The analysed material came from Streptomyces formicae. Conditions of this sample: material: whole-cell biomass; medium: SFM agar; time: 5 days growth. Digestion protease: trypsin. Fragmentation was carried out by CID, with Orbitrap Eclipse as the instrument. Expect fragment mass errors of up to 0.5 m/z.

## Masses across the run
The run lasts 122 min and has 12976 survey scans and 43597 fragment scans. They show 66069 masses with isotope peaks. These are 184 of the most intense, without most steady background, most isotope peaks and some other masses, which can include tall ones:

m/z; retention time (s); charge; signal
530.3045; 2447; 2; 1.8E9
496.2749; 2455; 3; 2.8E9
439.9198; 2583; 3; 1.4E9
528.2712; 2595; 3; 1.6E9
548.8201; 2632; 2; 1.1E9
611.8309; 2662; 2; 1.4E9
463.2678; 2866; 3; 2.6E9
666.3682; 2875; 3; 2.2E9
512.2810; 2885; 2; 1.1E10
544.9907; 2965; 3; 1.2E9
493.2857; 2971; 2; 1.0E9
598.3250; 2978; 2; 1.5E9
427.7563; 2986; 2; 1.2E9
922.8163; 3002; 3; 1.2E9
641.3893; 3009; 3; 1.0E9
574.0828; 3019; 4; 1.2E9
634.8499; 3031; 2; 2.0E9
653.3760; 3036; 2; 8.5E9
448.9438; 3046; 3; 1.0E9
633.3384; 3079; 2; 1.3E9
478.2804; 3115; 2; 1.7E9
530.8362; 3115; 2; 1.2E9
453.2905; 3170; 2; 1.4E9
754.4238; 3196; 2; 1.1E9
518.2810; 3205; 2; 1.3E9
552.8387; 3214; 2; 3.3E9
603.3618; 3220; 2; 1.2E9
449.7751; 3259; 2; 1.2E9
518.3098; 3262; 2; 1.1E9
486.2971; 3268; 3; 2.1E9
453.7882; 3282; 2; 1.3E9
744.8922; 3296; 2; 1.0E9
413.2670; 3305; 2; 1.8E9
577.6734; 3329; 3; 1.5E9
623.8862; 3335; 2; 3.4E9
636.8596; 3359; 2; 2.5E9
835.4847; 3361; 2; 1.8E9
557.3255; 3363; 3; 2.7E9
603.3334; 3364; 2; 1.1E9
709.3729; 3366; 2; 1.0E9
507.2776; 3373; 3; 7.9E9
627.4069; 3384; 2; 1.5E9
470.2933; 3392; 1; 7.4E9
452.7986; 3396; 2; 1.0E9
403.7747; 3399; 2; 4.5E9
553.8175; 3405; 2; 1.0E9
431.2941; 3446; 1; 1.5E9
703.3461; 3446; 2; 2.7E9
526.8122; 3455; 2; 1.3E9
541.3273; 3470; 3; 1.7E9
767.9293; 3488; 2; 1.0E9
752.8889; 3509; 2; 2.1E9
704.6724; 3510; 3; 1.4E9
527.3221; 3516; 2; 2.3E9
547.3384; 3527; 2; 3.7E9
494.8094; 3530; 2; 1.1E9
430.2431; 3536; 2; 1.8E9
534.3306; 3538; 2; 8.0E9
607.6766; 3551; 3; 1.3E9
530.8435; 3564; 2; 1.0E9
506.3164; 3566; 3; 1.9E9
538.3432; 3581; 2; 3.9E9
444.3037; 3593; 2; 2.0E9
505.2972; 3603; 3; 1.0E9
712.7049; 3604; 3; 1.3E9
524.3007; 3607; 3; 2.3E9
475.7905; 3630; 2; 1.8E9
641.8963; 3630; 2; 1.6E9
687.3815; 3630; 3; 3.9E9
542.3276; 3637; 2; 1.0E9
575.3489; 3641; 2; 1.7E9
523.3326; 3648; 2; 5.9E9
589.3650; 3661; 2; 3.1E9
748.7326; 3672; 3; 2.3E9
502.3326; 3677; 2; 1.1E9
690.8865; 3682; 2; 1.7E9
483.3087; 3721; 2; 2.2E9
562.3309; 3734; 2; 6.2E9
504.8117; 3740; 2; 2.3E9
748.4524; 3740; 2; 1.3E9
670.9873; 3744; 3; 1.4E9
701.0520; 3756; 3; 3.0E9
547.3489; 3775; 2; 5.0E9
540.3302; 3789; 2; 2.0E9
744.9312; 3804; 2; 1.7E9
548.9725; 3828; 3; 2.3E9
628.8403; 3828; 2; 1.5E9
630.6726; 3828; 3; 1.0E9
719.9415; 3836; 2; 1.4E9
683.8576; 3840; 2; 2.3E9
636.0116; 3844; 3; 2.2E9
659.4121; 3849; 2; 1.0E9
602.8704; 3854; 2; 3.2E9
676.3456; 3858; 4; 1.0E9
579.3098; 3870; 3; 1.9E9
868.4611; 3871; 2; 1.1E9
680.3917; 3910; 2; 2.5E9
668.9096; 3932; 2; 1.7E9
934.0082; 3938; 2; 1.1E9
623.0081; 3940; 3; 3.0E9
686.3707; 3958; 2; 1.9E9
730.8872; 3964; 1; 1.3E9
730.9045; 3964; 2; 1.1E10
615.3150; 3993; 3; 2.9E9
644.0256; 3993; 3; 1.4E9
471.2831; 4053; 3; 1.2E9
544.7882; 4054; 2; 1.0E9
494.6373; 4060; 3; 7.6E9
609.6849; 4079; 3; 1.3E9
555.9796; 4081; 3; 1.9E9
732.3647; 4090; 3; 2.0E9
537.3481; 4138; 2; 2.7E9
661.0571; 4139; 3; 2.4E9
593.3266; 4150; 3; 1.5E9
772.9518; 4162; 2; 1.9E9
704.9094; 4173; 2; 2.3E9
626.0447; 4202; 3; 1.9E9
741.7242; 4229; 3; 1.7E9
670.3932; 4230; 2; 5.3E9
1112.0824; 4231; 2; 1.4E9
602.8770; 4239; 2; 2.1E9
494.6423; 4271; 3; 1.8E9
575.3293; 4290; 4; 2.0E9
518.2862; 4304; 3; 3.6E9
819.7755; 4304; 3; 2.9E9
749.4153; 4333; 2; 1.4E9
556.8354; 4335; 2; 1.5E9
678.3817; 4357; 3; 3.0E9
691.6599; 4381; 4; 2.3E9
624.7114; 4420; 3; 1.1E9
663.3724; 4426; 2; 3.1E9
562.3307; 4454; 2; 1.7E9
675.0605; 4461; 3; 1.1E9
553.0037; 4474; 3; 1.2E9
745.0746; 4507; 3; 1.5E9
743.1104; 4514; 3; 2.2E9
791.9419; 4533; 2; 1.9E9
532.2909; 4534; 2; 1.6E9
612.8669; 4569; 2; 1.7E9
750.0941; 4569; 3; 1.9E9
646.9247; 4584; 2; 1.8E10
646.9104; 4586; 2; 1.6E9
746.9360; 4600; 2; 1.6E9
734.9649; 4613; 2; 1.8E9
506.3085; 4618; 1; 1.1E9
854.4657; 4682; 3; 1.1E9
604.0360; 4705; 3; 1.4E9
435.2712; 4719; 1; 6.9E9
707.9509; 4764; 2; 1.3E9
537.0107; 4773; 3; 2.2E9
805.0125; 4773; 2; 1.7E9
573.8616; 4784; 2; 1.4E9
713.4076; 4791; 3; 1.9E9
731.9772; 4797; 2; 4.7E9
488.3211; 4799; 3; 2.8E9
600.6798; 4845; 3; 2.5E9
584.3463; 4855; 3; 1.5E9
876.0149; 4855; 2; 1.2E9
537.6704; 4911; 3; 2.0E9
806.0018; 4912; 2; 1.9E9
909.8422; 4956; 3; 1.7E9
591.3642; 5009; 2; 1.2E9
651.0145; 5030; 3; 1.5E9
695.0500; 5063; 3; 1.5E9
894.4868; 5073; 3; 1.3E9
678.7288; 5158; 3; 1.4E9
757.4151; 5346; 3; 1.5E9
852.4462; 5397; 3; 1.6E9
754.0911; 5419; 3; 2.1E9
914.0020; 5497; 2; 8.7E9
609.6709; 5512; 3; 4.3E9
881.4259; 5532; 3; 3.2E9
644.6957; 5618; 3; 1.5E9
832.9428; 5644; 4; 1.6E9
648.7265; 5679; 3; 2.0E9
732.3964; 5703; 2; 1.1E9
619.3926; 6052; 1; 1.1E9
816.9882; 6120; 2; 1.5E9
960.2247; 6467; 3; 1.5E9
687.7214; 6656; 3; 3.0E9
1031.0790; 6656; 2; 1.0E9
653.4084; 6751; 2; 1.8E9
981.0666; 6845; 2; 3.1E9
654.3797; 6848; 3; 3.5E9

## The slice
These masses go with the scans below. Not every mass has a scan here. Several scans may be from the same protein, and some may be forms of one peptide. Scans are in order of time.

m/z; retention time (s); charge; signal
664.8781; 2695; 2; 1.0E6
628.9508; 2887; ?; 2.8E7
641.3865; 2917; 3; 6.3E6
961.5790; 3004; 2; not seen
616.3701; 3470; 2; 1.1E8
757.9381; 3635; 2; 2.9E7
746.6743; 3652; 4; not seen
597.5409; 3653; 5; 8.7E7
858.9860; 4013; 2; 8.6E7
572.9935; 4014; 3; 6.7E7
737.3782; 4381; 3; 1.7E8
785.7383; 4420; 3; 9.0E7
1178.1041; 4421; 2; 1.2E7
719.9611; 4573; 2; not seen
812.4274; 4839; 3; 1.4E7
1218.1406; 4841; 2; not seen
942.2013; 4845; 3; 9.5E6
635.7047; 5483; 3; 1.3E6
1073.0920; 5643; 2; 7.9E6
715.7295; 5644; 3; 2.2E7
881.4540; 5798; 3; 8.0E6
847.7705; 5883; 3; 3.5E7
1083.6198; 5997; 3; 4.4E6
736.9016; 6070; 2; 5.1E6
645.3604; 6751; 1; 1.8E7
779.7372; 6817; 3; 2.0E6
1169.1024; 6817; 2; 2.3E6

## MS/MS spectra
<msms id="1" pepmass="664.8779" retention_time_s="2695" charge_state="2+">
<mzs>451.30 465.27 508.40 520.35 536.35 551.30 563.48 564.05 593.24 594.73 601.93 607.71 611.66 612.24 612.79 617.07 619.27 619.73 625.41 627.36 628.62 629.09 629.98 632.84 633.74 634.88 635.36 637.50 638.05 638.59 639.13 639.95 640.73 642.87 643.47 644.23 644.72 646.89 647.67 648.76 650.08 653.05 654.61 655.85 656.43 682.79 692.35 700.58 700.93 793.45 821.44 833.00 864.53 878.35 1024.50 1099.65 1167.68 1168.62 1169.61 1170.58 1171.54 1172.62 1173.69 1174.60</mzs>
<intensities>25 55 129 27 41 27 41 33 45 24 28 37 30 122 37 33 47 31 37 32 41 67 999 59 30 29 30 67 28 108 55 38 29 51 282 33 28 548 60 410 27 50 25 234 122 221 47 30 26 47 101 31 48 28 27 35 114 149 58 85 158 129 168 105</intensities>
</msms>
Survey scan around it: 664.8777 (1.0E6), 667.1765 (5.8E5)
Fragment annotation: {"451.30": "y1 +K(tmtpro)", "637.50": "y3 +EG", "864.53": "y6 +AGV", "465.27": "b1 +(tmtpro)-C(cam)", "536.35": "b2 +A", "593.24": "b3 +G", "692.35": "b4 +V", "821.44": "b5 +E", "878.35": "b6 +G", "508.40": "y2 or a2", "655.85": "precursor-H2O²⁺"}
First choice: (tmtpro)-C(cam)AGVEGK(tmtpro) [leaning]
From: Secreted trypsin-like serine protease (KY5_4673c, A0A291QDB6), if the peptide is right

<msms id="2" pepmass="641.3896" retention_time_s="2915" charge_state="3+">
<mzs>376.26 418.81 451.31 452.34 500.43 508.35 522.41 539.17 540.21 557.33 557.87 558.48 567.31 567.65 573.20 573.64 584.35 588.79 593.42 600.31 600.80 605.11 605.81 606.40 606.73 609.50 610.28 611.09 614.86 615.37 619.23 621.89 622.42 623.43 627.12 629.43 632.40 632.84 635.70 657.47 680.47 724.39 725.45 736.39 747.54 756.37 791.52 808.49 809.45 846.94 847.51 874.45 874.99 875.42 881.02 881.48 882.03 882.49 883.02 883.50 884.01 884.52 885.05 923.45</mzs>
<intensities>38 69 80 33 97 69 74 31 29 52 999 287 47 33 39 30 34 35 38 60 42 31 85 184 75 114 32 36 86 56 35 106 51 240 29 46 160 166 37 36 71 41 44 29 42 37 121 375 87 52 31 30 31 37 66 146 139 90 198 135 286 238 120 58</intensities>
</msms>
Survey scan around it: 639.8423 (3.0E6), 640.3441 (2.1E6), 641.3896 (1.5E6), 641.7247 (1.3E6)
Fragment annotation: {"451.31": "y1 +K(tmtpro)", "522.41": "y2 +A", "609.50": "y3 +S", "680.47": "y4 +A", "808.49": "y5 +Q", "923.45": "y6 +D", "500.43": "b3²⁺ +(tmtpro)-K(tmtpro)VY", "557.87": "b4²⁺ +D", "621.89": "b5²⁺ +Q", "791.52": "y5-NH3", "452.34": "y1 isotope", "809.45": "y5 isotope"}
First choice: (tmtpro)-K(tmtpro)VYDQASAK(tmtpro) [confident]
From: Maltose/maltodextrin ABC transporter, substrate binding periplasmic protein MalE (KY5_2223, A0A291Q685)

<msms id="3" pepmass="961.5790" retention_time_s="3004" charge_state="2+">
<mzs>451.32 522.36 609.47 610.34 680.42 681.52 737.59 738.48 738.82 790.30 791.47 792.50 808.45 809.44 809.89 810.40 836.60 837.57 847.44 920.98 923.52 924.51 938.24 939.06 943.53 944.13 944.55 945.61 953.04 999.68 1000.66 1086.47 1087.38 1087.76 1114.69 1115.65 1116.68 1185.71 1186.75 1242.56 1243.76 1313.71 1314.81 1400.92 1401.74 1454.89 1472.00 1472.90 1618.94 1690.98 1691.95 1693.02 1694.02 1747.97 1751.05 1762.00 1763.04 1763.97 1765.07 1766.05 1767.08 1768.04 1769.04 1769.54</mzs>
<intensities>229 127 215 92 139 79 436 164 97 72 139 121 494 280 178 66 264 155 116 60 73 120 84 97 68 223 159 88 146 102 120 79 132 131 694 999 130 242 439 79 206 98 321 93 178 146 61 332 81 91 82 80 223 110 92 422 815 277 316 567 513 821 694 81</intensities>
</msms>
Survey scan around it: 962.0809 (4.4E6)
The same neutral mass as scan 2, at another charge. Recurring here: that scan's y1, y2, y3, y4, y5 and y6.
Fragment annotation: {"451.32": "y1 +K(tmtpro)", "522.36": "y2 +A", "609.47": "y3 +S", "680.42": "y4 +A", "808.45": "y5 +Q", "923.52": "y6 +D", "1086.47": "y7 +Y", "1185.71": "y8 +V", "737.59": "b1 +(tmtpro)-K(tmtpro)", "836.60": "b2 +V", "999.68": "b3 +Y", "1114.69": "b4 +D", "1242.56": "b5 +Q", "1313.71": "b6 +A", "1400.92": "b7 +S", "1472.00": "b8 +A", "791.47": "y5-NH3", "1454.89": "b8-NH3", "610.34": "y3 isotope", "681.52": "y4 isotope", "738.48": "b1 isotope", "809.44": "y5 isotope", "837.57": "b2 isotope"}
First choice: (tmtpro)-K(tmtpro)VYDQASAK(tmtpro) [confident]
From: Maltose/maltodextrin ABC transporter, substrate binding periplasmic protein MalE (KY5_2223, A0A291Q685)

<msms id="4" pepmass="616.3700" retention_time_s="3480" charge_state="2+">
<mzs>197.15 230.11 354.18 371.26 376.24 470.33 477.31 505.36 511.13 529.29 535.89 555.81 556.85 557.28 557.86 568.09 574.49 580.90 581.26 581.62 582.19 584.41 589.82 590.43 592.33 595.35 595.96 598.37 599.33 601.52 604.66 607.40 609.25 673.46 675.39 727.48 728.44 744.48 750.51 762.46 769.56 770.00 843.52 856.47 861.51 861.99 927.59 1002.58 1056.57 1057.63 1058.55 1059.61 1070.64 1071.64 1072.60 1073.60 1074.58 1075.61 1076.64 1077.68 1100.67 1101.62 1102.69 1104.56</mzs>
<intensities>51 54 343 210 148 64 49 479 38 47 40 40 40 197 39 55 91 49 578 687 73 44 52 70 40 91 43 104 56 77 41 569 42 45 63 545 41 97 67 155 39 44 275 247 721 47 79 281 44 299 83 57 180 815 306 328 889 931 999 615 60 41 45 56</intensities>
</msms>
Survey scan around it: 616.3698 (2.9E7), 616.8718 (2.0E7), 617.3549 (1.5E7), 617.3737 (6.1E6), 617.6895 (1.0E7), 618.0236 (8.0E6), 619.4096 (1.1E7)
Fragment annotation: {"371.26": "y3 +PVR", "470.33": "y4 +V", "557.28": "y5 +S", "727.48": "y7 +LG", "856.47": "y8 +E", "376.24": "b1 +(tmtpro)-A", "505.36": "b2 +E", "675.39": "b4 +LG", "762.46": "b5 +S", "861.51": "b6 +V", "1057.63": "b8 +PV", "354.18": "y3-NH3", "744.48": "b5-H2O", "843.52": "b6-H2O", "477.31": "a2", "590.43": "a3", "607.40": "precursor-H2O²⁺", "728.44": "y7 isotope", "1058.55": "b8 isotope"}
First choice: (tmtpro)-AELGSVPVR [confident]
From: Anhydro-N-acetylmuramic acid kinase (anmK, A0A291QKE1)

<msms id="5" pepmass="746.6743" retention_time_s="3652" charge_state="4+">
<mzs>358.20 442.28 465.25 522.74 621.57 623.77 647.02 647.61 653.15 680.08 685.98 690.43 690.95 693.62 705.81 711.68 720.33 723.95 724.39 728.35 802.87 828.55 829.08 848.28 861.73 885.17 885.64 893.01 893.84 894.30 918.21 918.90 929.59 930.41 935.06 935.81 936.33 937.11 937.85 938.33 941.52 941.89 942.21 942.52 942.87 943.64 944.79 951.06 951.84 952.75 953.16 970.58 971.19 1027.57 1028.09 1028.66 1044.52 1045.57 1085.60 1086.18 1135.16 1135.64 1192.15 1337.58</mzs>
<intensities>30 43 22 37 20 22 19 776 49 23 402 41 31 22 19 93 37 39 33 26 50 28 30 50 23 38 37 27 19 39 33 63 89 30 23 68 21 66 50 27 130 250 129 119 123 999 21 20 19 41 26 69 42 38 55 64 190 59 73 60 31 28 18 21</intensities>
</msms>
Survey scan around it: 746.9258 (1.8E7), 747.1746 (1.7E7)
Fragment annotation: {"690.43": "y13²⁺", "935.06": "y15²⁺ +GK(tmtpro)", "647.61": "y16³⁺ +A", "685.98": "y17³⁺ +D", "1085.60": "y18²⁺ +D", "1135.16": "y19²⁺ +V", "442.28": "b1 +(tmtpro)-H", "929.59": "b5", "1044.52": "b6 +D", "1045.57": "b6 isotope"}
First choice: (tmtpro)-HC(cam)LVDDAGK(tmtpro)PVRPTSLQVAVGR [confident]
From: Secreted trypsin-like serine protease (KY5_4673c, A0A291QDB6)

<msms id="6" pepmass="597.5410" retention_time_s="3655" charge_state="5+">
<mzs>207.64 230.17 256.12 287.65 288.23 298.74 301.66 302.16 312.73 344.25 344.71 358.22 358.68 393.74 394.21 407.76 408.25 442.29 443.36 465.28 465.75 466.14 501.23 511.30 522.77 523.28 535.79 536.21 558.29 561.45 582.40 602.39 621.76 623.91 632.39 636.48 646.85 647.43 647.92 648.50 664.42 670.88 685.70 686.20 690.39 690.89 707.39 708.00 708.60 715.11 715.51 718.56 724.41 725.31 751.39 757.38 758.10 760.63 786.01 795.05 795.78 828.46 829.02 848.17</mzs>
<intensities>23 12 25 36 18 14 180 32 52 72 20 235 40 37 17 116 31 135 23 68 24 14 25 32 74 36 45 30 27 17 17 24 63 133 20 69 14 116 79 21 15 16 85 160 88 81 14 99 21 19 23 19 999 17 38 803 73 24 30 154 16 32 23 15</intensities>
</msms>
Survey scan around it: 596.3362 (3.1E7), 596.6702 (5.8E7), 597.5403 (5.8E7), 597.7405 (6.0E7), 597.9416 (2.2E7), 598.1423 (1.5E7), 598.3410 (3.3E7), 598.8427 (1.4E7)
Fragment annotation: {"501.23": "y5", "690.39": "y13²⁺", "623.91": "y15³⁺ +GK(tmtpro)", "757.38": "y19³⁺", "795.05": "y20³⁺ +L", "442.29": "b1 +(tmtpro)-H", "602.39": "b2 +C(cam)", "301.66": "b2²⁺", "715.51": "b3 +L", "358.22": "b3²⁺", "407.76": "b4²⁺ +V", "685.70": "b13³⁺ or y17³⁺", "724.41": "y7-H2O or y18³⁺", "443.36": "b1 isotope"}
First choice: (tmtpro)-HC(cam)LVDDAGK(tmtpro)PVRPTSLQVAVGR [confident]
From: Secreted trypsin-like serine protease (KY5_4673c, A0A291QDB6)

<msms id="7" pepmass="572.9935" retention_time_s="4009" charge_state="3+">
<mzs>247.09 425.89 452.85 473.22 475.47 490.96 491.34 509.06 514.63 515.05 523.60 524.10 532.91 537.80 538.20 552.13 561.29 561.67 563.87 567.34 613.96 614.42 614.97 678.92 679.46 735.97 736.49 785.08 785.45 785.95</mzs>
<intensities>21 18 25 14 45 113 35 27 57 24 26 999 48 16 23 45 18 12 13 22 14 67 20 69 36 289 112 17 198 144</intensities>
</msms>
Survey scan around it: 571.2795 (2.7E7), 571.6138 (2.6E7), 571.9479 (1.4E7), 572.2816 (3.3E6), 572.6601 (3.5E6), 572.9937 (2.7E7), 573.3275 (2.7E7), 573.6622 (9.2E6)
Fragment annotation: {"247.09": "y2 +VE", "475.47": "b3²⁺ +(tmtpro)-IK(tmtpro)V", "532.91": "b4²⁺ +D", "614.42": "b5²⁺ +Y", "678.92": "b6²⁺ +E", "735.97": "b7²⁺ +N", "785.45": "b8²⁺ +V", "524.10": "b4-H2O²⁺"}
First choice: (tmtpro)-IK(tmtpro)VDYENVE [confident]
From: Maltose/maltodextrin ABC transporter, substrate binding periplasmic protein MalE (KY5_2223, A0A291Q685)

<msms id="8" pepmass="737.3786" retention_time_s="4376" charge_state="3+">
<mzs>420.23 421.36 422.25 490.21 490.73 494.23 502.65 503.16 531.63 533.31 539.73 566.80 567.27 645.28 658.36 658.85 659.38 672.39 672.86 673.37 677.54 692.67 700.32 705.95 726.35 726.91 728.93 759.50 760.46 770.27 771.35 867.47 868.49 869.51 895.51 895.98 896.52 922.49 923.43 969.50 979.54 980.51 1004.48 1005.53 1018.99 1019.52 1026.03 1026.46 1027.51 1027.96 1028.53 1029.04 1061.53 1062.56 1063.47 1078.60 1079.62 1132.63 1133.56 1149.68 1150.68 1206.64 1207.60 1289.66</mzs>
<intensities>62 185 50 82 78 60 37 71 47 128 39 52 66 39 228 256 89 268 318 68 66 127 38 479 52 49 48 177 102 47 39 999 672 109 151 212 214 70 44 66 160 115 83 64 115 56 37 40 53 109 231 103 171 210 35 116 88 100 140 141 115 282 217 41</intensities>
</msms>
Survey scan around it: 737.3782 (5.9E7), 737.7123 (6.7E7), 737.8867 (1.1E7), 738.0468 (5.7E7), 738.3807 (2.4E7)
Fragment annotation: {"421.36": "y3 +FVR", "770.27": "y6 +AYD", "867.47": "y7 +P", "1004.48": "y8 +H", "1061.53": "y9 +G", "1132.63": "y10 +A", "726.35": "y13²⁺ +YGV", "420.23": "b1 +(tmtpro)-D", "533.31": "b2 +L", "759.50": "b4 +PE", "922.49": "b5 +Y", "979.54": "b6 +G", "1078.60": "b7 +V", "1149.68": "b8 +A", "1206.64": "b9 +G", "672.39": "b10²⁺ +H", "895.51": "b14²⁺", "1018.99": "b16²⁺ +FV", "422.25": "y3 isotope", "760.46": "b4 isotope", "868.49": "y7 isotope", "923.43": "b5 isotope", "980.51": "b6 isotope", "1005.53": "y8 isotope", "1079.62": "b7 isotope", "1150.68": "b8 isotope", "1207.60": "b9 isotope"}
First choice: (tmtpro)-DLPEYGVAGHPAYDFVR [confident]
From: Phytanoyl-CoA dioxygenase (KY5_6964c, A0A291QK82)

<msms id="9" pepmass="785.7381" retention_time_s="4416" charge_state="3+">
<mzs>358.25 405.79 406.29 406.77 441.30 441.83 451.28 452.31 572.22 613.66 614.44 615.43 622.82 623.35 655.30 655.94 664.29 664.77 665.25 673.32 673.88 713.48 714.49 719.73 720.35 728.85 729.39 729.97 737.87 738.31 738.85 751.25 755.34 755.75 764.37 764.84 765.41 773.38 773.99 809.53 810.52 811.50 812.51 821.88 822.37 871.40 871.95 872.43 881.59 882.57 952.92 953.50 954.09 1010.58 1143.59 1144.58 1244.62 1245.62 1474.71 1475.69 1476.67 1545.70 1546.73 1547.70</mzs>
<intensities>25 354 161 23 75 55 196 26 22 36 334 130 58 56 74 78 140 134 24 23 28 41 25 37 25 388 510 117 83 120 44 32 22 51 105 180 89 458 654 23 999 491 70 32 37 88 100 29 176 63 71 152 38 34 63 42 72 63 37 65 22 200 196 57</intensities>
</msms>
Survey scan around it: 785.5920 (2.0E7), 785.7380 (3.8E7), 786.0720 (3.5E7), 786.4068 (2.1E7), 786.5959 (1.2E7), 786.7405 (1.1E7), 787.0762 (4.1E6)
Fragment annotation: {"451.28": "y1 +K(tmtpro)", "614.44": "y2 +Y", "713.48": "y3 +V", "810.52": "y4 +P", "405.79": "y4²⁺", "881.59": "y5 +A", "441.30": "y5²⁺", "1010.58": "y6 +E", "1143.59": "b7", "572.22": "b7²⁺", "1244.62": "b8 +T", "622.82": "b8²⁺", "673.32": "b9²⁺ +T", "1474.71": "b10 +E", "738.31": "b10²⁺", "1545.70": "b11 +A", "773.38": "b11²⁺", "821.88": "b12²⁺ +P", "871.40": "b13²⁺ +V", "952.92": "b14²⁺ +Y", "664.29": "b9-H2O²⁺", "728.85": "b10-H2O²⁺", "764.37": "b11-H2O²⁺", "452.31": "y1 isotope", "615.43": "y2 isotope", "811.50": "y4 isotope", "882.57": "y5 isotope", "1144.58": "b7 isotope", "1245.62": "b8 isotope", "1546.73": "b11 isotope"}
First choice: (tmtpro)-YWDTSDATTEAPVYK(tmtpro) [confident]
From: Maltose/maltodextrin ABC transporter, substrate binding periplasmic protein MalE (KY5_2223, A0A291Q685)

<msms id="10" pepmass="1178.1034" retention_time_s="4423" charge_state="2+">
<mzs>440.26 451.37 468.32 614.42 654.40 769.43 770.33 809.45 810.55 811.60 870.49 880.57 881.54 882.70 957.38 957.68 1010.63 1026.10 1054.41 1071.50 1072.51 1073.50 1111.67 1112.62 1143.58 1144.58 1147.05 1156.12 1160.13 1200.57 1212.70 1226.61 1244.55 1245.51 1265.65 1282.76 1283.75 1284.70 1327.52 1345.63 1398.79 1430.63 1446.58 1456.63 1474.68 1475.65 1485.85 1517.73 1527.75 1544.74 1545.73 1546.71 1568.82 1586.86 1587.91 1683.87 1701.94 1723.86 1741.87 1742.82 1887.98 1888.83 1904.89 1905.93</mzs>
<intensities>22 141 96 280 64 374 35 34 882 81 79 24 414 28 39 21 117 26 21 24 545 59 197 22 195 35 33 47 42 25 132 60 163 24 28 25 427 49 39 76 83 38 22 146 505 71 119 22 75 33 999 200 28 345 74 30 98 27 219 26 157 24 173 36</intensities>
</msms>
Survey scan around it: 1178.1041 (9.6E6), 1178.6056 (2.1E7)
Same neutral mass as scan 9, in a different charge state and at about the same time. The peaks in common include that scan's b8, b10, b11, y1, y2, y4, y5 and y6.
Fragment annotation: {"451.37": "y1 +K(tmtpro)", "614.42": "y2 +Y", "810.55": "y4 +PV", "881.54": "y5 +A", "1010.63": "y6 +E", "1111.67": "y7 +T", "1212.70": "y8 +T", "1283.75": "y9 +A", "1398.79": "y10 +D", "1485.85": "y11 +S", "1586.86": "y12 +T", "1701.94": "y13 +D", "1887.98": "y14 +W", "468.32": "b1 +(tmtpro)-Y", "654.40": "b2 +W", "769.43": "b3 +D", "870.49": "b4 +T", "957.38": "b5 +S", "1072.51": "b6 +D", "1143.58": "b7 +A", "1244.55": "b8 +T", "1345.63": "b9 +T", "1474.68": "b10 +E", "1545.73": "b11 +A", "1741.87": "b13 +PV", "1904.89": "b14 +Y", "1265.65": "y9-H2O", "1568.82": "y12-H2O", "1683.87": "y13-H2O", "1054.41": "b6-H2O", "1226.61": "b8-H2O", "1327.52": "b9-H2O", "1456.63": "b10-H2O", "1527.75": "b11-H2O", "1723.86": "b13-H2O", "440.26": "a1", "1517.73": "a11", "770.33": "b3 isotope", "811.60": "y4 isotope", "882.70": "y5 isotope", "1073.50": "b6 isotope", "1112.62": "y7 isotope", "1144.58": "b7 isotope", "1245.51": "b8 isotope", "1284.70": "y9 isotope", "1475.65": "b10 isotope", "1546.71": "b11 isotope", "1587.91": "y12 isotope", "1742.82": "b13 isotope", "1888.83": "y14 isotope", "1905.93": "b14 isotope"}
First choice: (tmtpro)-YWDTSDATTEAPVYK(tmtpro) [confident]
From: Maltose/maltodextrin ABC transporter, substrate binding periplasmic protein MalE (KY5_2223, A0A291Q685)

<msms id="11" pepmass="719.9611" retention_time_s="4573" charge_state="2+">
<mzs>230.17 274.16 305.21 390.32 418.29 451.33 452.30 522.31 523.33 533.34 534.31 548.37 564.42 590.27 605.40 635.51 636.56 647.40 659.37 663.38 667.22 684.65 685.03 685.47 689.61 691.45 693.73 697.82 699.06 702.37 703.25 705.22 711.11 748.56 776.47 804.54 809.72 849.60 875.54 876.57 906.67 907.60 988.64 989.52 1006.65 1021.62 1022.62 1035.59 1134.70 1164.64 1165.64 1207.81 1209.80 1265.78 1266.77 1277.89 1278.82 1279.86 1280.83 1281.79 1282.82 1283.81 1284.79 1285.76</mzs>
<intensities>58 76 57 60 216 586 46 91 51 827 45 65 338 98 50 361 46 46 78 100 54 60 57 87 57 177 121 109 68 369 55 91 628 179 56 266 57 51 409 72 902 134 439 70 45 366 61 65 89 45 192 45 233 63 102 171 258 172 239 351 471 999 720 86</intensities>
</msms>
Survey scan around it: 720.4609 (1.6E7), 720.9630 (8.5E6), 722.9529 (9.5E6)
Fragment annotation: {"451.33": "y1 +K(tmtpro)", "564.42": "y2 +L", "635.51": "y3 +A", "748.56": "y4 +L", "849.60": "y5 +T", "906.67": "y6 +G", "1021.62": "y7 +D", "418.29": "b1 +(tmtpro)-L", "533.34": "b2 +D", "590.27": "b3 +G", "691.45": "b4 +T", "804.54": "b5 +L", "875.54": "b6 +A", "988.64": "b7 +L", "390.32": "a1", "663.38": "a4", "776.47": "a5", "711.11": "precursor-H2O²⁺", "452.30": "y1 isotope", "534.31": "b2 isotope", "636.56": "y3 isotope", "876.57": "b6 isotope", "907.60": "y6 isotope", "989.52": "b7 isotope", "1022.62": "y7 isotope"}
First choice: (tmtpro)-LDGTLALK(tmtpro) [confident]
From: Maltose/maltodextrin ABC transporter, substrate binding periplasmic protein MalE (KY5_2223, A0A291Q685)

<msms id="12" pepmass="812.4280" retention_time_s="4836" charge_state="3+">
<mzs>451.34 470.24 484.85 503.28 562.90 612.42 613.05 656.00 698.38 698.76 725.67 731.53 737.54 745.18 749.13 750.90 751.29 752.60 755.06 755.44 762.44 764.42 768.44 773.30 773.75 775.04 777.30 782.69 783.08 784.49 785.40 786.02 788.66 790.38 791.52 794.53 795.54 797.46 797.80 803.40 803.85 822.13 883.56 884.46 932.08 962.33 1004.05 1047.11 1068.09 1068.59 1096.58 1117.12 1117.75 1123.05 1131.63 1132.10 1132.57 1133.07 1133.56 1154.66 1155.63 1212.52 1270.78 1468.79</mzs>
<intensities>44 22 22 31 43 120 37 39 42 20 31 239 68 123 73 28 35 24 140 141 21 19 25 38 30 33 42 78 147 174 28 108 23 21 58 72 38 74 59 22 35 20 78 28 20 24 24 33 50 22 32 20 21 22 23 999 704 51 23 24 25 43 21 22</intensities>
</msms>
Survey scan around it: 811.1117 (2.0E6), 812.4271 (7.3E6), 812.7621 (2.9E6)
Fragment annotation: {"790.38": "y9", "962.33": "y11 +GD", "1212.52": "y13 +SY", "737.54": "b11²⁺", "1004.05": "b17²⁺", "1068.09": "b18²⁺ +Q", "1132.10": "b20²⁺ +GA", "773.30": "y9-NH3", "612.42": "b3-NH3 or b9²⁺"}
First choice: (tmtpro)-RAPILIGVVSYGDGC(cam)GSQGAPG [confident]
From: Secreted trypsin-like serine protease (KY5_4673c, A0A291QDB6)

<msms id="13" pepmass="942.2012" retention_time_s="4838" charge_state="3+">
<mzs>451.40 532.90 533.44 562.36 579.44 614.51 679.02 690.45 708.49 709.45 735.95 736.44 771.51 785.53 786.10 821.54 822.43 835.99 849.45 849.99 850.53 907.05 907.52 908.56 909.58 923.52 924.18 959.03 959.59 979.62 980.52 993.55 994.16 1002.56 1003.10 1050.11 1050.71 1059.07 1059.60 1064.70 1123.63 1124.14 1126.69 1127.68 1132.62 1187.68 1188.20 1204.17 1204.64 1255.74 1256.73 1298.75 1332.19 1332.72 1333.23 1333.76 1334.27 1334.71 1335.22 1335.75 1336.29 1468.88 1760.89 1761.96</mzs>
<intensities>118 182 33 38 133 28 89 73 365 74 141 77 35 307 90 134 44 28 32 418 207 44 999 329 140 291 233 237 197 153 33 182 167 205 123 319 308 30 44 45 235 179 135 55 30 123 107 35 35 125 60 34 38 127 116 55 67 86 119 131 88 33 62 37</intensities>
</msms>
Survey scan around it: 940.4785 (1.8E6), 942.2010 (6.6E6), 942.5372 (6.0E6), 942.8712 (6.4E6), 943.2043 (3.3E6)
Relative to scan 7, this peptide measures about 1107.62 Da heavier. The peaks in common include scan 7's b4²⁺, b5²⁺, b6²⁺, b7²⁺ and b8²⁺.
Fragment annotation: {"451.40": "y1 +K(tmtpro)", "579.44": "y2 +Q", "708.49": "y3 +E", "821.54": "y4 +I", "908.56": "y5 +S", "979.62": "y6 +A", "1126.69": "y7 +F", "1255.74": "y8 +E", "1468.88": "y10 +NV", "1760.89": "y12 +YE", "1204.17": "y15²⁺ +K(tmtpro)VD", "1064.70": "b4", "532.90": "b4²⁺", "614.51": "b5²⁺ +Y", "679.02": "b6²⁺ +E", "735.95": "b7²⁺ +N", "785.53": "b8²⁺ +V", "849.99": "b9²⁺ +E", "923.52": "b10²⁺ +F", "959.03": "b11²⁺ +A", "1002.56": "b12²⁺ +S", "1059.07": "b13²⁺ +I", "1123.63": "b14²⁺ +E", "1187.68": "b15²⁺ +Q", "562.36": "y2-NH3", "690.45": "y3-H2O", "993.55": "b12-H2O²⁺", "1050.11": "b13-H2O²⁺", "709.45": "y3 isotope", "822.43": "y4 isotope", "909.58": "y5 isotope", "980.52": "y6 isotope", "1127.68": "y7 isotope", "1256.73": "y8 isotope", "1761.96": "y12 isotope"}
First choice: (tmtpro)-IK(tmtpro)VDYENVEFASIEQK(tmtpro) [confident]
From: Maltose/maltodextrin ABC transporter, substrate binding periplasmic protein MalE (KY5_2223, A0A291Q685)

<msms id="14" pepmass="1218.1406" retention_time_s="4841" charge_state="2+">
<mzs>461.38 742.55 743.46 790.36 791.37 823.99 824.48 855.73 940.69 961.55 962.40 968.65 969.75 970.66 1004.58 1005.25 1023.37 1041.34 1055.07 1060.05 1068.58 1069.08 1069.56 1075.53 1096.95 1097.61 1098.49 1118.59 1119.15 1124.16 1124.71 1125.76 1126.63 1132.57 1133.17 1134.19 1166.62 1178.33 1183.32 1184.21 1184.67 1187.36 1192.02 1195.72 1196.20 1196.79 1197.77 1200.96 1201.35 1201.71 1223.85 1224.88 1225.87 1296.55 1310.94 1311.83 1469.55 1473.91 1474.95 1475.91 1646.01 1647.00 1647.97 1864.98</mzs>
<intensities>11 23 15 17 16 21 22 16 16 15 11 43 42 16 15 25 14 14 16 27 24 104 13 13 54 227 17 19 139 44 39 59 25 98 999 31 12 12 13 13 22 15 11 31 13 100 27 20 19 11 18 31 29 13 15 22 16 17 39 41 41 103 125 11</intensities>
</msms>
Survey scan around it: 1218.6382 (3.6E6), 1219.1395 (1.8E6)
Fragment annotation: {"742.55": "b4", "968.65": "b6 +LI", "1124.71": "b8 +GV", "1646.01": "b13", "1132.57": "b20²⁺", "1195.72": "a9"}
First choice: (tmtpro)-RAPILIGVVSYGDGC(cam)GSQGAPG [fairly confident]
From: Secreted trypsin-like serine protease (KY5_4673c, A0A291QDB6)

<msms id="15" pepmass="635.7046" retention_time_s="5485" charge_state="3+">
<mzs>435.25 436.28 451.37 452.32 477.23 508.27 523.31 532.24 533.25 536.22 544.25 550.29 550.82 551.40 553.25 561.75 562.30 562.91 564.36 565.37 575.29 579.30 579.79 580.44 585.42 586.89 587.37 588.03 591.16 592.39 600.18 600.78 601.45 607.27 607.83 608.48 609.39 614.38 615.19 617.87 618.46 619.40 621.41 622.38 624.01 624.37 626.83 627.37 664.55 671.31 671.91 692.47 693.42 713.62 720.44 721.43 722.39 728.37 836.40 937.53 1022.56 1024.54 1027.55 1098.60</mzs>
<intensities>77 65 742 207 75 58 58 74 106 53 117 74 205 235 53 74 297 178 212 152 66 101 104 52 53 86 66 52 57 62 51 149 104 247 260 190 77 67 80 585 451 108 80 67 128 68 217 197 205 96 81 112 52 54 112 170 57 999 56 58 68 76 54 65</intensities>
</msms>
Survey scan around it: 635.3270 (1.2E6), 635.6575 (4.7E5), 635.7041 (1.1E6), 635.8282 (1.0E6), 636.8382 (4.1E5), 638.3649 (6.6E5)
Fragment annotation: {"451.37": "y1 +K(tmtpro)", "564.36": "y2 +L", "692.47": "y3 +Q", "562.30": "y7²⁺", "550.82": "b7²⁺", "607.27": "b8²⁺ +L", "671.31": "b9²⁺ +Q", "728.37": "b10²⁺ +L", "452.32": "y1 isotope", "693.42": "y3 isotope"}
First choice: (tmtpro)-EAYDVAFLQLK(tmtpro) [confident]
From: Secreted trypsin-like serine protease (KY5_4673c, A0A291QDB6)

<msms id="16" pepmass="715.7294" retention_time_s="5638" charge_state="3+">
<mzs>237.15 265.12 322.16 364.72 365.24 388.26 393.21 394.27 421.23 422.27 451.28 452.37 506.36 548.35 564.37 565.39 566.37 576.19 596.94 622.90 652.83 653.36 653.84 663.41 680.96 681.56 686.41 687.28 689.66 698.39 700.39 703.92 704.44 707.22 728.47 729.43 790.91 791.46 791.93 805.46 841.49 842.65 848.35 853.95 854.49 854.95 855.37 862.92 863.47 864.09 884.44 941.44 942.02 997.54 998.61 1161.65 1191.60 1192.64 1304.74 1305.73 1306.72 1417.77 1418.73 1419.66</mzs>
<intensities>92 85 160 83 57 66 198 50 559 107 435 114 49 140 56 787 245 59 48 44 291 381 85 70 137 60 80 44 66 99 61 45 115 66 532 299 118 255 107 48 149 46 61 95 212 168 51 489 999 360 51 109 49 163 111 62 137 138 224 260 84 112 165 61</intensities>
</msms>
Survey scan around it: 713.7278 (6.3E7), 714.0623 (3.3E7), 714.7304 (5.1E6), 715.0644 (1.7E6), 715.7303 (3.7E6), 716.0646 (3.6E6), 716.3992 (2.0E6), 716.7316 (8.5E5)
Fragment annotation: {"451.28": "y1 +K(tmtpro)", "565.39": "y2 +N", "728.47": "y3 +Y", "364.72": "y3²⁺", "841.49": "y4 +L", "506.36": "y6²⁺ +GI", "863.47": "y13²⁺", "941.44": "y15²⁺ +GV", "265.12": "b2 +TY", "322.16": "b3 +G", "421.23": "b4 +V", "704.44": "b7 +PSV", "805.46": "b8 +T", "1191.60": "b12", "1304.74": "b13 +I", "652.83": "b13²⁺", "1417.77": "b14 +L", "790.91": "b15²⁺ +Y", "548.35": "y2-NH3", "686.41": "b7-H2O", "700.39": "b14-H2O²⁺", "237.15": "a2", "393.21": "a4", "854.49": "y13-NH3²⁺ or y13-H2O²⁺", "422.27": "b4 isotope", "452.37": "y1 isotope", "566.37": "y2 isotope", "687.28": "b7-H2O isotope", "729.43": "y3 isotope", "842.65": "y4 isotope"}
First choice: TYGVPSVTDTLGILYNK(tmtpro) [confident]
From: Maltose/maltodextrin ABC transporter, substrate binding periplasmic protein MalE (KY5_2223, A0A291Q685)

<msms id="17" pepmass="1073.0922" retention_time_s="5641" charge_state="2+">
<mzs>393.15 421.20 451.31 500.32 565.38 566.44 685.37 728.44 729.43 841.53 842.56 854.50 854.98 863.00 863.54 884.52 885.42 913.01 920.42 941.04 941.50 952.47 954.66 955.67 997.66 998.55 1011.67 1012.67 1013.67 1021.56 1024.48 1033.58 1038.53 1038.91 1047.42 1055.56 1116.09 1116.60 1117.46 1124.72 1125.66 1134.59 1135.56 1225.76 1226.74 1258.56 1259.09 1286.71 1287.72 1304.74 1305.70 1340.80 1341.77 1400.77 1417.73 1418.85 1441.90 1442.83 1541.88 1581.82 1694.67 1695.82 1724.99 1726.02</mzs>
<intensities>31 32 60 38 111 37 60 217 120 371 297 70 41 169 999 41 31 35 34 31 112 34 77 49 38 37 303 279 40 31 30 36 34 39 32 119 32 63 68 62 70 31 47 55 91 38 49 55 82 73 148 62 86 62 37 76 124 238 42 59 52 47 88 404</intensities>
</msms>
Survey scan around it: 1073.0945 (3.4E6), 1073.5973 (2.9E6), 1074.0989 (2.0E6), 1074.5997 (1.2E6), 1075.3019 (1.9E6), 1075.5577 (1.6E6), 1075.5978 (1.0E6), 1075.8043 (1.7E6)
The same neutral mass as scan 16, in a different charge state and at about the same time. The peaks in common include that scan's b13, b14, y1, y2, y3, y4, y13²⁺ and y15²⁺.
Fragment annotation: {"451.31": "y1 +K(tmtpro)", "565.38": "y2 +N", "728.44": "y3 +Y", "841.53": "y4 +L", "954.66": "y5 +I", "1011.67": "y6 +G", "1124.72": "y7 +L", "1225.76": "y8 +T", "1340.80": "y9 +D", "1441.90": "y10 +T", "1724.99": "y13 +PSV", "863.00": "y13²⁺", "941.50": "y15²⁺ +GV", "421.20": "b4", "920.42": "b9", "1021.56": "b10 +T", "1134.59": "b11 +L", "1304.74": "b13 +GI", "1417.73": "b14 +L", "500.32": "b5-H2O", "1116.60": "b11-H2O", "1286.71": "b13-H2O", "1287.72": "b13-NH3", "1400.77": "b14-NH3", "393.15": "a4", "566.44": "y2 isotope", "729.43": "y3 isotope", "955.67": "y5 isotope"}
First choice: TYGVPSVTDTLGILYNK(tmtpro) [confident]
From: Maltose/maltodextrin ABC transporter, substrate binding periplasmic protein MalE (KY5_2223, A0A291Q685)

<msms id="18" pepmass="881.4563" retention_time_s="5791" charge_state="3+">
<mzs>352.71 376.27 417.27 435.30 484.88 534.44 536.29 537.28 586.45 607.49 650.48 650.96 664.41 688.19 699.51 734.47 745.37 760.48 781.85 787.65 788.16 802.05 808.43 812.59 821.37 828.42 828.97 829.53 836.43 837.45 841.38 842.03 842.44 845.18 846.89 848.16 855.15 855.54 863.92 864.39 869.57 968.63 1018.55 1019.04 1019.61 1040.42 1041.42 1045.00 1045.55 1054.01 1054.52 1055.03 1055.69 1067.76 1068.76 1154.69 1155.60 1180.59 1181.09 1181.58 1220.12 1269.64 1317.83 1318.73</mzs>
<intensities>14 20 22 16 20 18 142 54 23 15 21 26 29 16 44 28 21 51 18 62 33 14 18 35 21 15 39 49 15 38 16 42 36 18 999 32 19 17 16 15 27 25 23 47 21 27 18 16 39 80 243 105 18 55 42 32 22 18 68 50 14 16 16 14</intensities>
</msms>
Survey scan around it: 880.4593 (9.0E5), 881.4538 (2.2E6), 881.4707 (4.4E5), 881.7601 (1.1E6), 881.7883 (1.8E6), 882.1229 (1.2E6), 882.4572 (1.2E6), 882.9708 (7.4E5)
Fragment annotation: {"536.29": "y5", "664.41": "y7 +GA", "586.45": "b3 +(tmtpro)-API", "699.51": "b4 +L", "812.59": "b5 +I", "869.57": "b6 +G", "968.63": "b7 +V", "1067.76": "b8 +V", "1154.69": "b9 +S", "1018.55": "b18²⁺", "1054.52": "b19²⁺ +A", "537.28": "y5 isotope", "1068.76": "b8 isotope", "1155.60": "b9 isotope"}
First choice: (tmtpro)-APILIGVVSYGDGC(cam)GSQGAPGVYT [fairly confident]
From: Secreted trypsin-like serine protease (KY5_4673c, A0A291QDB6)

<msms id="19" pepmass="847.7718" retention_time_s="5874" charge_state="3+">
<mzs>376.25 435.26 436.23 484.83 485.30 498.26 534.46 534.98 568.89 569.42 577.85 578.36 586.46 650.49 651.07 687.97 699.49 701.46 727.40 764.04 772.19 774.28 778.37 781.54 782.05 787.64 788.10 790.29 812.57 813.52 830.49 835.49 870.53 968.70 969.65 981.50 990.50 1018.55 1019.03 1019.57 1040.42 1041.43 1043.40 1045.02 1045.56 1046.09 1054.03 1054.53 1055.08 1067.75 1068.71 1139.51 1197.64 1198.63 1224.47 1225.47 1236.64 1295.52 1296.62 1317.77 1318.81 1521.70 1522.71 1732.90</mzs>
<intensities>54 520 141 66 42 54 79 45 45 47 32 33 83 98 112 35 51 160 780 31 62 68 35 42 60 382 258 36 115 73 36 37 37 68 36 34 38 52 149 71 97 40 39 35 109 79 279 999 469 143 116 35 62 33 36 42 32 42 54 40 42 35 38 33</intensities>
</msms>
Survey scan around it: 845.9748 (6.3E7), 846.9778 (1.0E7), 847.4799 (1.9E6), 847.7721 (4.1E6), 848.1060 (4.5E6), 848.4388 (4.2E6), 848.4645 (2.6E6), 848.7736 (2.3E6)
Compared with scan 18, the neutral mass is about 101.05 Da lighter. The peaks in common include that scan's b3, b4, b5, b7, b8, b18²⁺ and b19²⁺. Moved by the same mass: that scan's y5 to 435.26 (y4 here).
Fragment annotation: {"435.26": "y4", "778.37": "y8", "835.49": "y9 +G", "1224.47": "y13", "376.25": "b1 +(tmtpro)-A", "586.46": "b3 +PI", "699.49": "b4 +L", "812.57": "b5 +I", "968.70": "b7 +GV", "1067.75": "b8 +V", "1317.77": "b10 +SY", "687.97": "b11²⁺ +G", "1018.55": "b18²⁺", "1054.53": "b19²⁺ +A", "1045.02": "b19-H2O²⁺", "436.23": "y4 isotope", "813.52": "b5 isotope", "969.65": "b7 isotope", "1068.71": "b8 isotope"}
First choice: (tmtpro)-APILIGVVSYGDGC(cam)GSQGAPGVY [fairly confident]
From: Secreted trypsin-like serine protease (KY5_4673c, A0A291QDB6)

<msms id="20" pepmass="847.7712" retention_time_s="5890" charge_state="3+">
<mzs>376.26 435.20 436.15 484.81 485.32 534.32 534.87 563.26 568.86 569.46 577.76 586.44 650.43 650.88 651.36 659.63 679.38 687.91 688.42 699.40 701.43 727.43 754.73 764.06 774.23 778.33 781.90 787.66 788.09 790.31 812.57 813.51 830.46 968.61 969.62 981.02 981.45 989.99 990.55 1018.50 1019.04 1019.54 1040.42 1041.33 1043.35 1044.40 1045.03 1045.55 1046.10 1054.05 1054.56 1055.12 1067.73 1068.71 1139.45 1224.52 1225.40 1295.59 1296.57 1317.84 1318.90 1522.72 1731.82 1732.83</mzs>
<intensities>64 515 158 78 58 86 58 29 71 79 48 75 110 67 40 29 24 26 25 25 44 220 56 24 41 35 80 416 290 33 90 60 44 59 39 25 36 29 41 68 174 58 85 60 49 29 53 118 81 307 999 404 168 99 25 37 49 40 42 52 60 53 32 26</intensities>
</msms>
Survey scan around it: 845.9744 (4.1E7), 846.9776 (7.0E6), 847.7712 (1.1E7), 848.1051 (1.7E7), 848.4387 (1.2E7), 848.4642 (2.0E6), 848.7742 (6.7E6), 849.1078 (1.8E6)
The same precursor as scan 19 and at about the same time. Recurring here: that scan's b7, b8, b10, b11²⁺, b18²⁺, b19²⁺, y4 and y13.
Fragment annotation: {"435.20": "y4", "563.26": "y6 +GA", "1224.52": "y13", "376.26": "b1 +(tmtpro)-A", "586.44": "b3 +PI", "699.40": "b4 +L", "812.57": "b5 +I", "968.61": "b7 +GV", "1067.73": "b8 +V", "534.32": "b8²⁺", "1317.84": "b10 +SY", "687.91": "b11²⁺ +G", "989.99": "b17²⁺", "1018.50": "b18²⁺ +G", "1054.05": "b19²⁺ +A", "981.02": "b17-H2O²⁺", "1045.03": "b19-H2O²⁺", "436.15": "y4 isotope", "813.51": "b5 isotope", "969.62": "b7 isotope", "1068.71": "b8 isotope"}
First choice: (tmtpro)-APILIGVVSYGDGC(cam)GSQGAPGVY [fairly confident]
From: Secreted trypsin-like serine protease (KY5_4673c, A0A291QDB6)

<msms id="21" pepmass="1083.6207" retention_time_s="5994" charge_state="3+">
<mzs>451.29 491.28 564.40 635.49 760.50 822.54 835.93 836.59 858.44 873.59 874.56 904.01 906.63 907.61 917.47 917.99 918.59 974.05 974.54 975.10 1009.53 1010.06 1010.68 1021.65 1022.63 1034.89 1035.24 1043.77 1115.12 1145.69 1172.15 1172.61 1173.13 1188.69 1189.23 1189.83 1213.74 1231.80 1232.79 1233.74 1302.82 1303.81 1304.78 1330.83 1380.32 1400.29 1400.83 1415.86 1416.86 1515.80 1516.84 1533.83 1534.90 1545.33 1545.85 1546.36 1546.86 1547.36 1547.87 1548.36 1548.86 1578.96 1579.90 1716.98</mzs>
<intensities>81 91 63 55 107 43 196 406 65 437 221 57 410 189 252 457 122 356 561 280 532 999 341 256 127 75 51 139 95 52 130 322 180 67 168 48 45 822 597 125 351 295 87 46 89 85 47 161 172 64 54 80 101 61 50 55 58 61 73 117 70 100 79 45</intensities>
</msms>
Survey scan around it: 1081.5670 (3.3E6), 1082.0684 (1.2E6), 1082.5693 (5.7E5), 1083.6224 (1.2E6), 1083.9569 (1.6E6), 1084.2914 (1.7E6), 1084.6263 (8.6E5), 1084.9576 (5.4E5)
Against scan 11, this peptide measures about 1809.93 Da heavier. Shared peaks include scan 11's y1, y2, y3, y6 and y7.
Fragment annotation: {"451.29": "y1 +K(tmtpro)", "564.40": "y2 +L", "635.49": "y3 +A", "906.63": "y6 +GTL", "1021.65": "y7 +D", "1231.80": "y9 +PL", "1302.82": "y10 +A", "1415.86": "y11 +I", "1578.96": "y12 +Y", "858.44": "y13²⁺ +H", "1188.69": "y19²⁺", "491.28": "b2 +(tmtpro)-AD", "760.50": "b5 +VGL", "873.59": "b6 +I", "1533.83": "b12", "835.93": "b13²⁺ +H", "917.47": "b14²⁺ +Y", "974.05": "b15²⁺ +I", "1009.53": "b16²⁺ +A", "1172.61": "b19²⁺ +PLD", "1213.74": "y9-H2O", "1515.80": "b12-H2O", "874.56": "b6 isotope", "907.61": "y6 isotope", "1022.63": "y7 isotope", "1232.79": "y9 isotope", "1303.81": "y10 isotope", "1416.86": "y11 isotope", "1516.84": "b12-H2O isotope", "1579.90": "y12 isotope"}
First choice: (tmtpro)-ADVGLIPEYASLHYIAPLDGTLALK(tmtpro) [confident]
From: Maltose/maltodextrin ABC transporter, substrate binding periplasmic protein MalE (KY5_2223, A0A291Q685)

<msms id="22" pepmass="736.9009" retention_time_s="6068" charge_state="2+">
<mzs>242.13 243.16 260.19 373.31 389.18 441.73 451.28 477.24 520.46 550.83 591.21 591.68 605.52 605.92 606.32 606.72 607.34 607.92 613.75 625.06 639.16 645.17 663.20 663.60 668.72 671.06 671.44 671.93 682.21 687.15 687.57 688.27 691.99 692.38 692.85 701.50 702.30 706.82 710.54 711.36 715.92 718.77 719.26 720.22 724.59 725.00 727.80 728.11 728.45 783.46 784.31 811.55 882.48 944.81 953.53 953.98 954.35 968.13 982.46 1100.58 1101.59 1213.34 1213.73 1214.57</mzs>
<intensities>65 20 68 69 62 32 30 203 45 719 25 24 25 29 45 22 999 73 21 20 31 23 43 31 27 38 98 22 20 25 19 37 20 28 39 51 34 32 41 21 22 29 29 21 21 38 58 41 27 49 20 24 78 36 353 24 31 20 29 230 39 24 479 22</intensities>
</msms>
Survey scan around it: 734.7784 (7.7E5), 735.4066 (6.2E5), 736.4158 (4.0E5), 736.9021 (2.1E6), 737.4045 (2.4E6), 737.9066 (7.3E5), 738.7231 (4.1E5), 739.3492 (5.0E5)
Fragment annotation: {"260.19": "y2 +QL", "373.31": "y3 +L", "520.46": "y4 +F", "783.46": "b4", "882.48": "b5 +V", "953.53": "b6 +A", "1100.58": "b7 +F", "1213.73": "b8 +L", "477.24": "a2", "784.31": "b4 isotope", "1101.59": "b7 isotope", "1214.57": "b8 isotope"}
First choice: (tmtpro)-EAYDVAFLQL [confident]
From: Secreted trypsin-like serine protease (KY5_4673c, A0A291QDB6)

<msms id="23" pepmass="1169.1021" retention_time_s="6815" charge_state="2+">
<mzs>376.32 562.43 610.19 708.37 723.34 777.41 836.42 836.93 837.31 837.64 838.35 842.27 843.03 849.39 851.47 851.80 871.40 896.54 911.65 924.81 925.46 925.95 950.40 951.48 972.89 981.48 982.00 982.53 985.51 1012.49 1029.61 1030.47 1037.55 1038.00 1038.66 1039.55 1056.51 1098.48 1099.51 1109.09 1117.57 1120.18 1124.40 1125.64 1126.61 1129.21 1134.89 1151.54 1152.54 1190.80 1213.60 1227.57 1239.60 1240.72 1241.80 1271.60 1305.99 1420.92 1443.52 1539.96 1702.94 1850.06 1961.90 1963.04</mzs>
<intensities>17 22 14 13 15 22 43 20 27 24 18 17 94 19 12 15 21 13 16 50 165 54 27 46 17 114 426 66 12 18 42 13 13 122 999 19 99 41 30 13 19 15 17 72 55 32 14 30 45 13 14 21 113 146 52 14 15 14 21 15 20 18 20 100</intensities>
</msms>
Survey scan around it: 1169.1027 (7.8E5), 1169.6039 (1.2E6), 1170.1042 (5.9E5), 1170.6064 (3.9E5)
Fragment annotation: {"1098.48": "y9", "562.43": "b3 +(tmtpro)-TGV", "1125.64": "b8", "1239.60": "b9 +N", "1961.90": "b15", "1099.51": "y9 isotope", "1126.61": "b8 isotope"}
First choice: (tmtpro)-TGVEGTYLNPDSYFLLPF [fairly confident]
From: Maltose/maltodextrin ABC transporter, substrate binding periplasmic protein MalE (KY5_2223, A0A291Q685)

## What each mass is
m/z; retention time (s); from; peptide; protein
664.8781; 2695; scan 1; (tmtpro)-C(cam)AGVEGK(tmtpro) (uncertain); Secreted trypsin-like serine protease (A0A291QDB6), if the peptide is right
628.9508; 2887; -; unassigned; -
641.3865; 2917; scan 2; (tmtpro)-K(tmtpro)VYDQASAK(tmtpro); Maltose/maltodextrin ABC transporter, substrate binding periplasmic protein MalE (A0A291Q685)
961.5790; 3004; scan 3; (tmtpro)-K(tmtpro)VYDQASAK(tmtpro); Maltose/maltodextrin ABC transporter, substrate binding periplasmic protein MalE (A0A291Q685)
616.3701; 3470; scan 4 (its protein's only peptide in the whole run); (tmtpro)-AELGSVPVR; anmK (rests on one peptide)
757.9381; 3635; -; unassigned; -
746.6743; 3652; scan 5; (tmtpro)-HC(cam)LVDDAGK(tmtpro)PVRPTSLQVAVGR; Secreted trypsin-like serine protease (A0A291QDB6)
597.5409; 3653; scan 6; (tmtpro)-HC(cam)LVDDAGK(tmtpro)PVRPTSLQVAVGR; Secreted trypsin-like serine protease (A0A291QDB6)
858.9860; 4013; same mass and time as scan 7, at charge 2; (tmtpro)-IK(tmtpro)VDYENVE; Maltose/maltodextrin ABC transporter, substrate binding periplasmic protein MalE (A0A291Q685)
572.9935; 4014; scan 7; (tmtpro)-IK(tmtpro)VDYENVE; Maltose/maltodextrin ABC transporter, substrate binding periplasmic protein MalE (A0A291Q685)
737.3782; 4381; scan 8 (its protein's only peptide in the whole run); (tmtpro)-DLPEYGVAGHPAYDFVR; Phytanoyl-CoA dioxygenase (A0A291QK82) (rests on one peptide)
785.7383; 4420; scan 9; (tmtpro)-YWDTSDATTEAPVYK(tmtpro); Maltose/maltodextrin ABC transporter, substrate binding periplasmic protein MalE (A0A291Q685)
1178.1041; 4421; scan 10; (tmtpro)-YWDTSDATTEAPVYK(tmtpro); Maltose/maltodextrin ABC transporter, substrate binding periplasmic protein MalE (A0A291Q685)
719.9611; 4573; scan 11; (tmtpro)-LDGTLALK(tmtpro); Maltose/maltodextrin ABC transporter, substrate binding periplasmic protein MalE (A0A291Q685)
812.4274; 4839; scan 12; (tmtpro)-RAPILIGVVSYGDGC(cam)GSQGAPG; Secreted trypsin-like serine protease (A0A291QDB6)
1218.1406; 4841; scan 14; (tmtpro)-RAPILIGVVSYGDGC(cam)GSQGAPG; Secreted trypsin-like serine protease (A0A291QDB6)
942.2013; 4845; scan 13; (tmtpro)-IK(tmtpro)VDYENVEFASIEQK(tmtpro); Maltose/maltodextrin ABC transporter, substrate binding periplasmic protein MalE (A0A291Q685)
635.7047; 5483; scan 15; (tmtpro)-EAYDVAFLQLK(tmtpro); Secreted trypsin-like serine protease (A0A291QDB6)
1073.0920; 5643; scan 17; TYGVPSVTDTLGILYNK(tmtpro); Maltose/maltodextrin ABC transporter, substrate binding periplasmic protein MalE (A0A291Q685)
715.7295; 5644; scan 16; TYGVPSVTDTLGILYNK(tmtpro); Maltose/maltodextrin ABC transporter, substrate binding periplasmic protein MalE (A0A291Q685)
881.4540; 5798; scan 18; (tmtpro)-APILIGVVSYGDGC(cam)GSQGAPGVYT; Secreted trypsin-like serine protease (A0A291QDB6)
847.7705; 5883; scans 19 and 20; (tmtpro)-APILIGVVSYGDGC(cam)GSQGAPGVY; Secreted trypsin-like serine protease (A0A291QDB6)
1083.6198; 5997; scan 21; (tmtpro)-ADVGLIPEYASLHYIAPLDGTLALK(tmtpro); Maltose/maltodextrin ABC transporter, substrate binding periplasmic protein MalE (A0A291Q685)
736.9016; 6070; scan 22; (tmtpro)-EAYDVAFLQL; Secreted trypsin-like serine protease (A0A291QDB6)
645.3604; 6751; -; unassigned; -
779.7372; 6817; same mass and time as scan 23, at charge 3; (tmtpro)-TGVEGTYLNPDSYFLLPF; Maltose/maltodextrin ABC transporter, substrate binding periplasmic protein MalE (A0A291Q685)
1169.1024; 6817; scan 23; (tmtpro)-TGVEGTYLNPDSYFLLPF; Maltose/maltodextrin ABC transporter, substrate binding periplasmic protein MalE (A0A291Q685)

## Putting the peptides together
- Scans 2, 3, 7, 9, 10, 11, 13, 16, 17, 21 and 23: 8 peptides of Maltose/maltodextrin ABC transporter, substrate binding periplasmic protein MalE (KY5_2223, A0A291Q685). These scans cover residues 45-59, 72-87, 104-128, 148-164, 193-210 and 242-250 of its 431 residues.
- Scans 5, 6, 12, 14, 15, 18, 19, 20 and 22: 6 peptides of Secreted trypsin-like serine protease (KY5_4673c, A0A291QDB6). These scans cover residues 85-106, 135-145 and 242-266 of its 293 residues. Scan 1 may belong here too.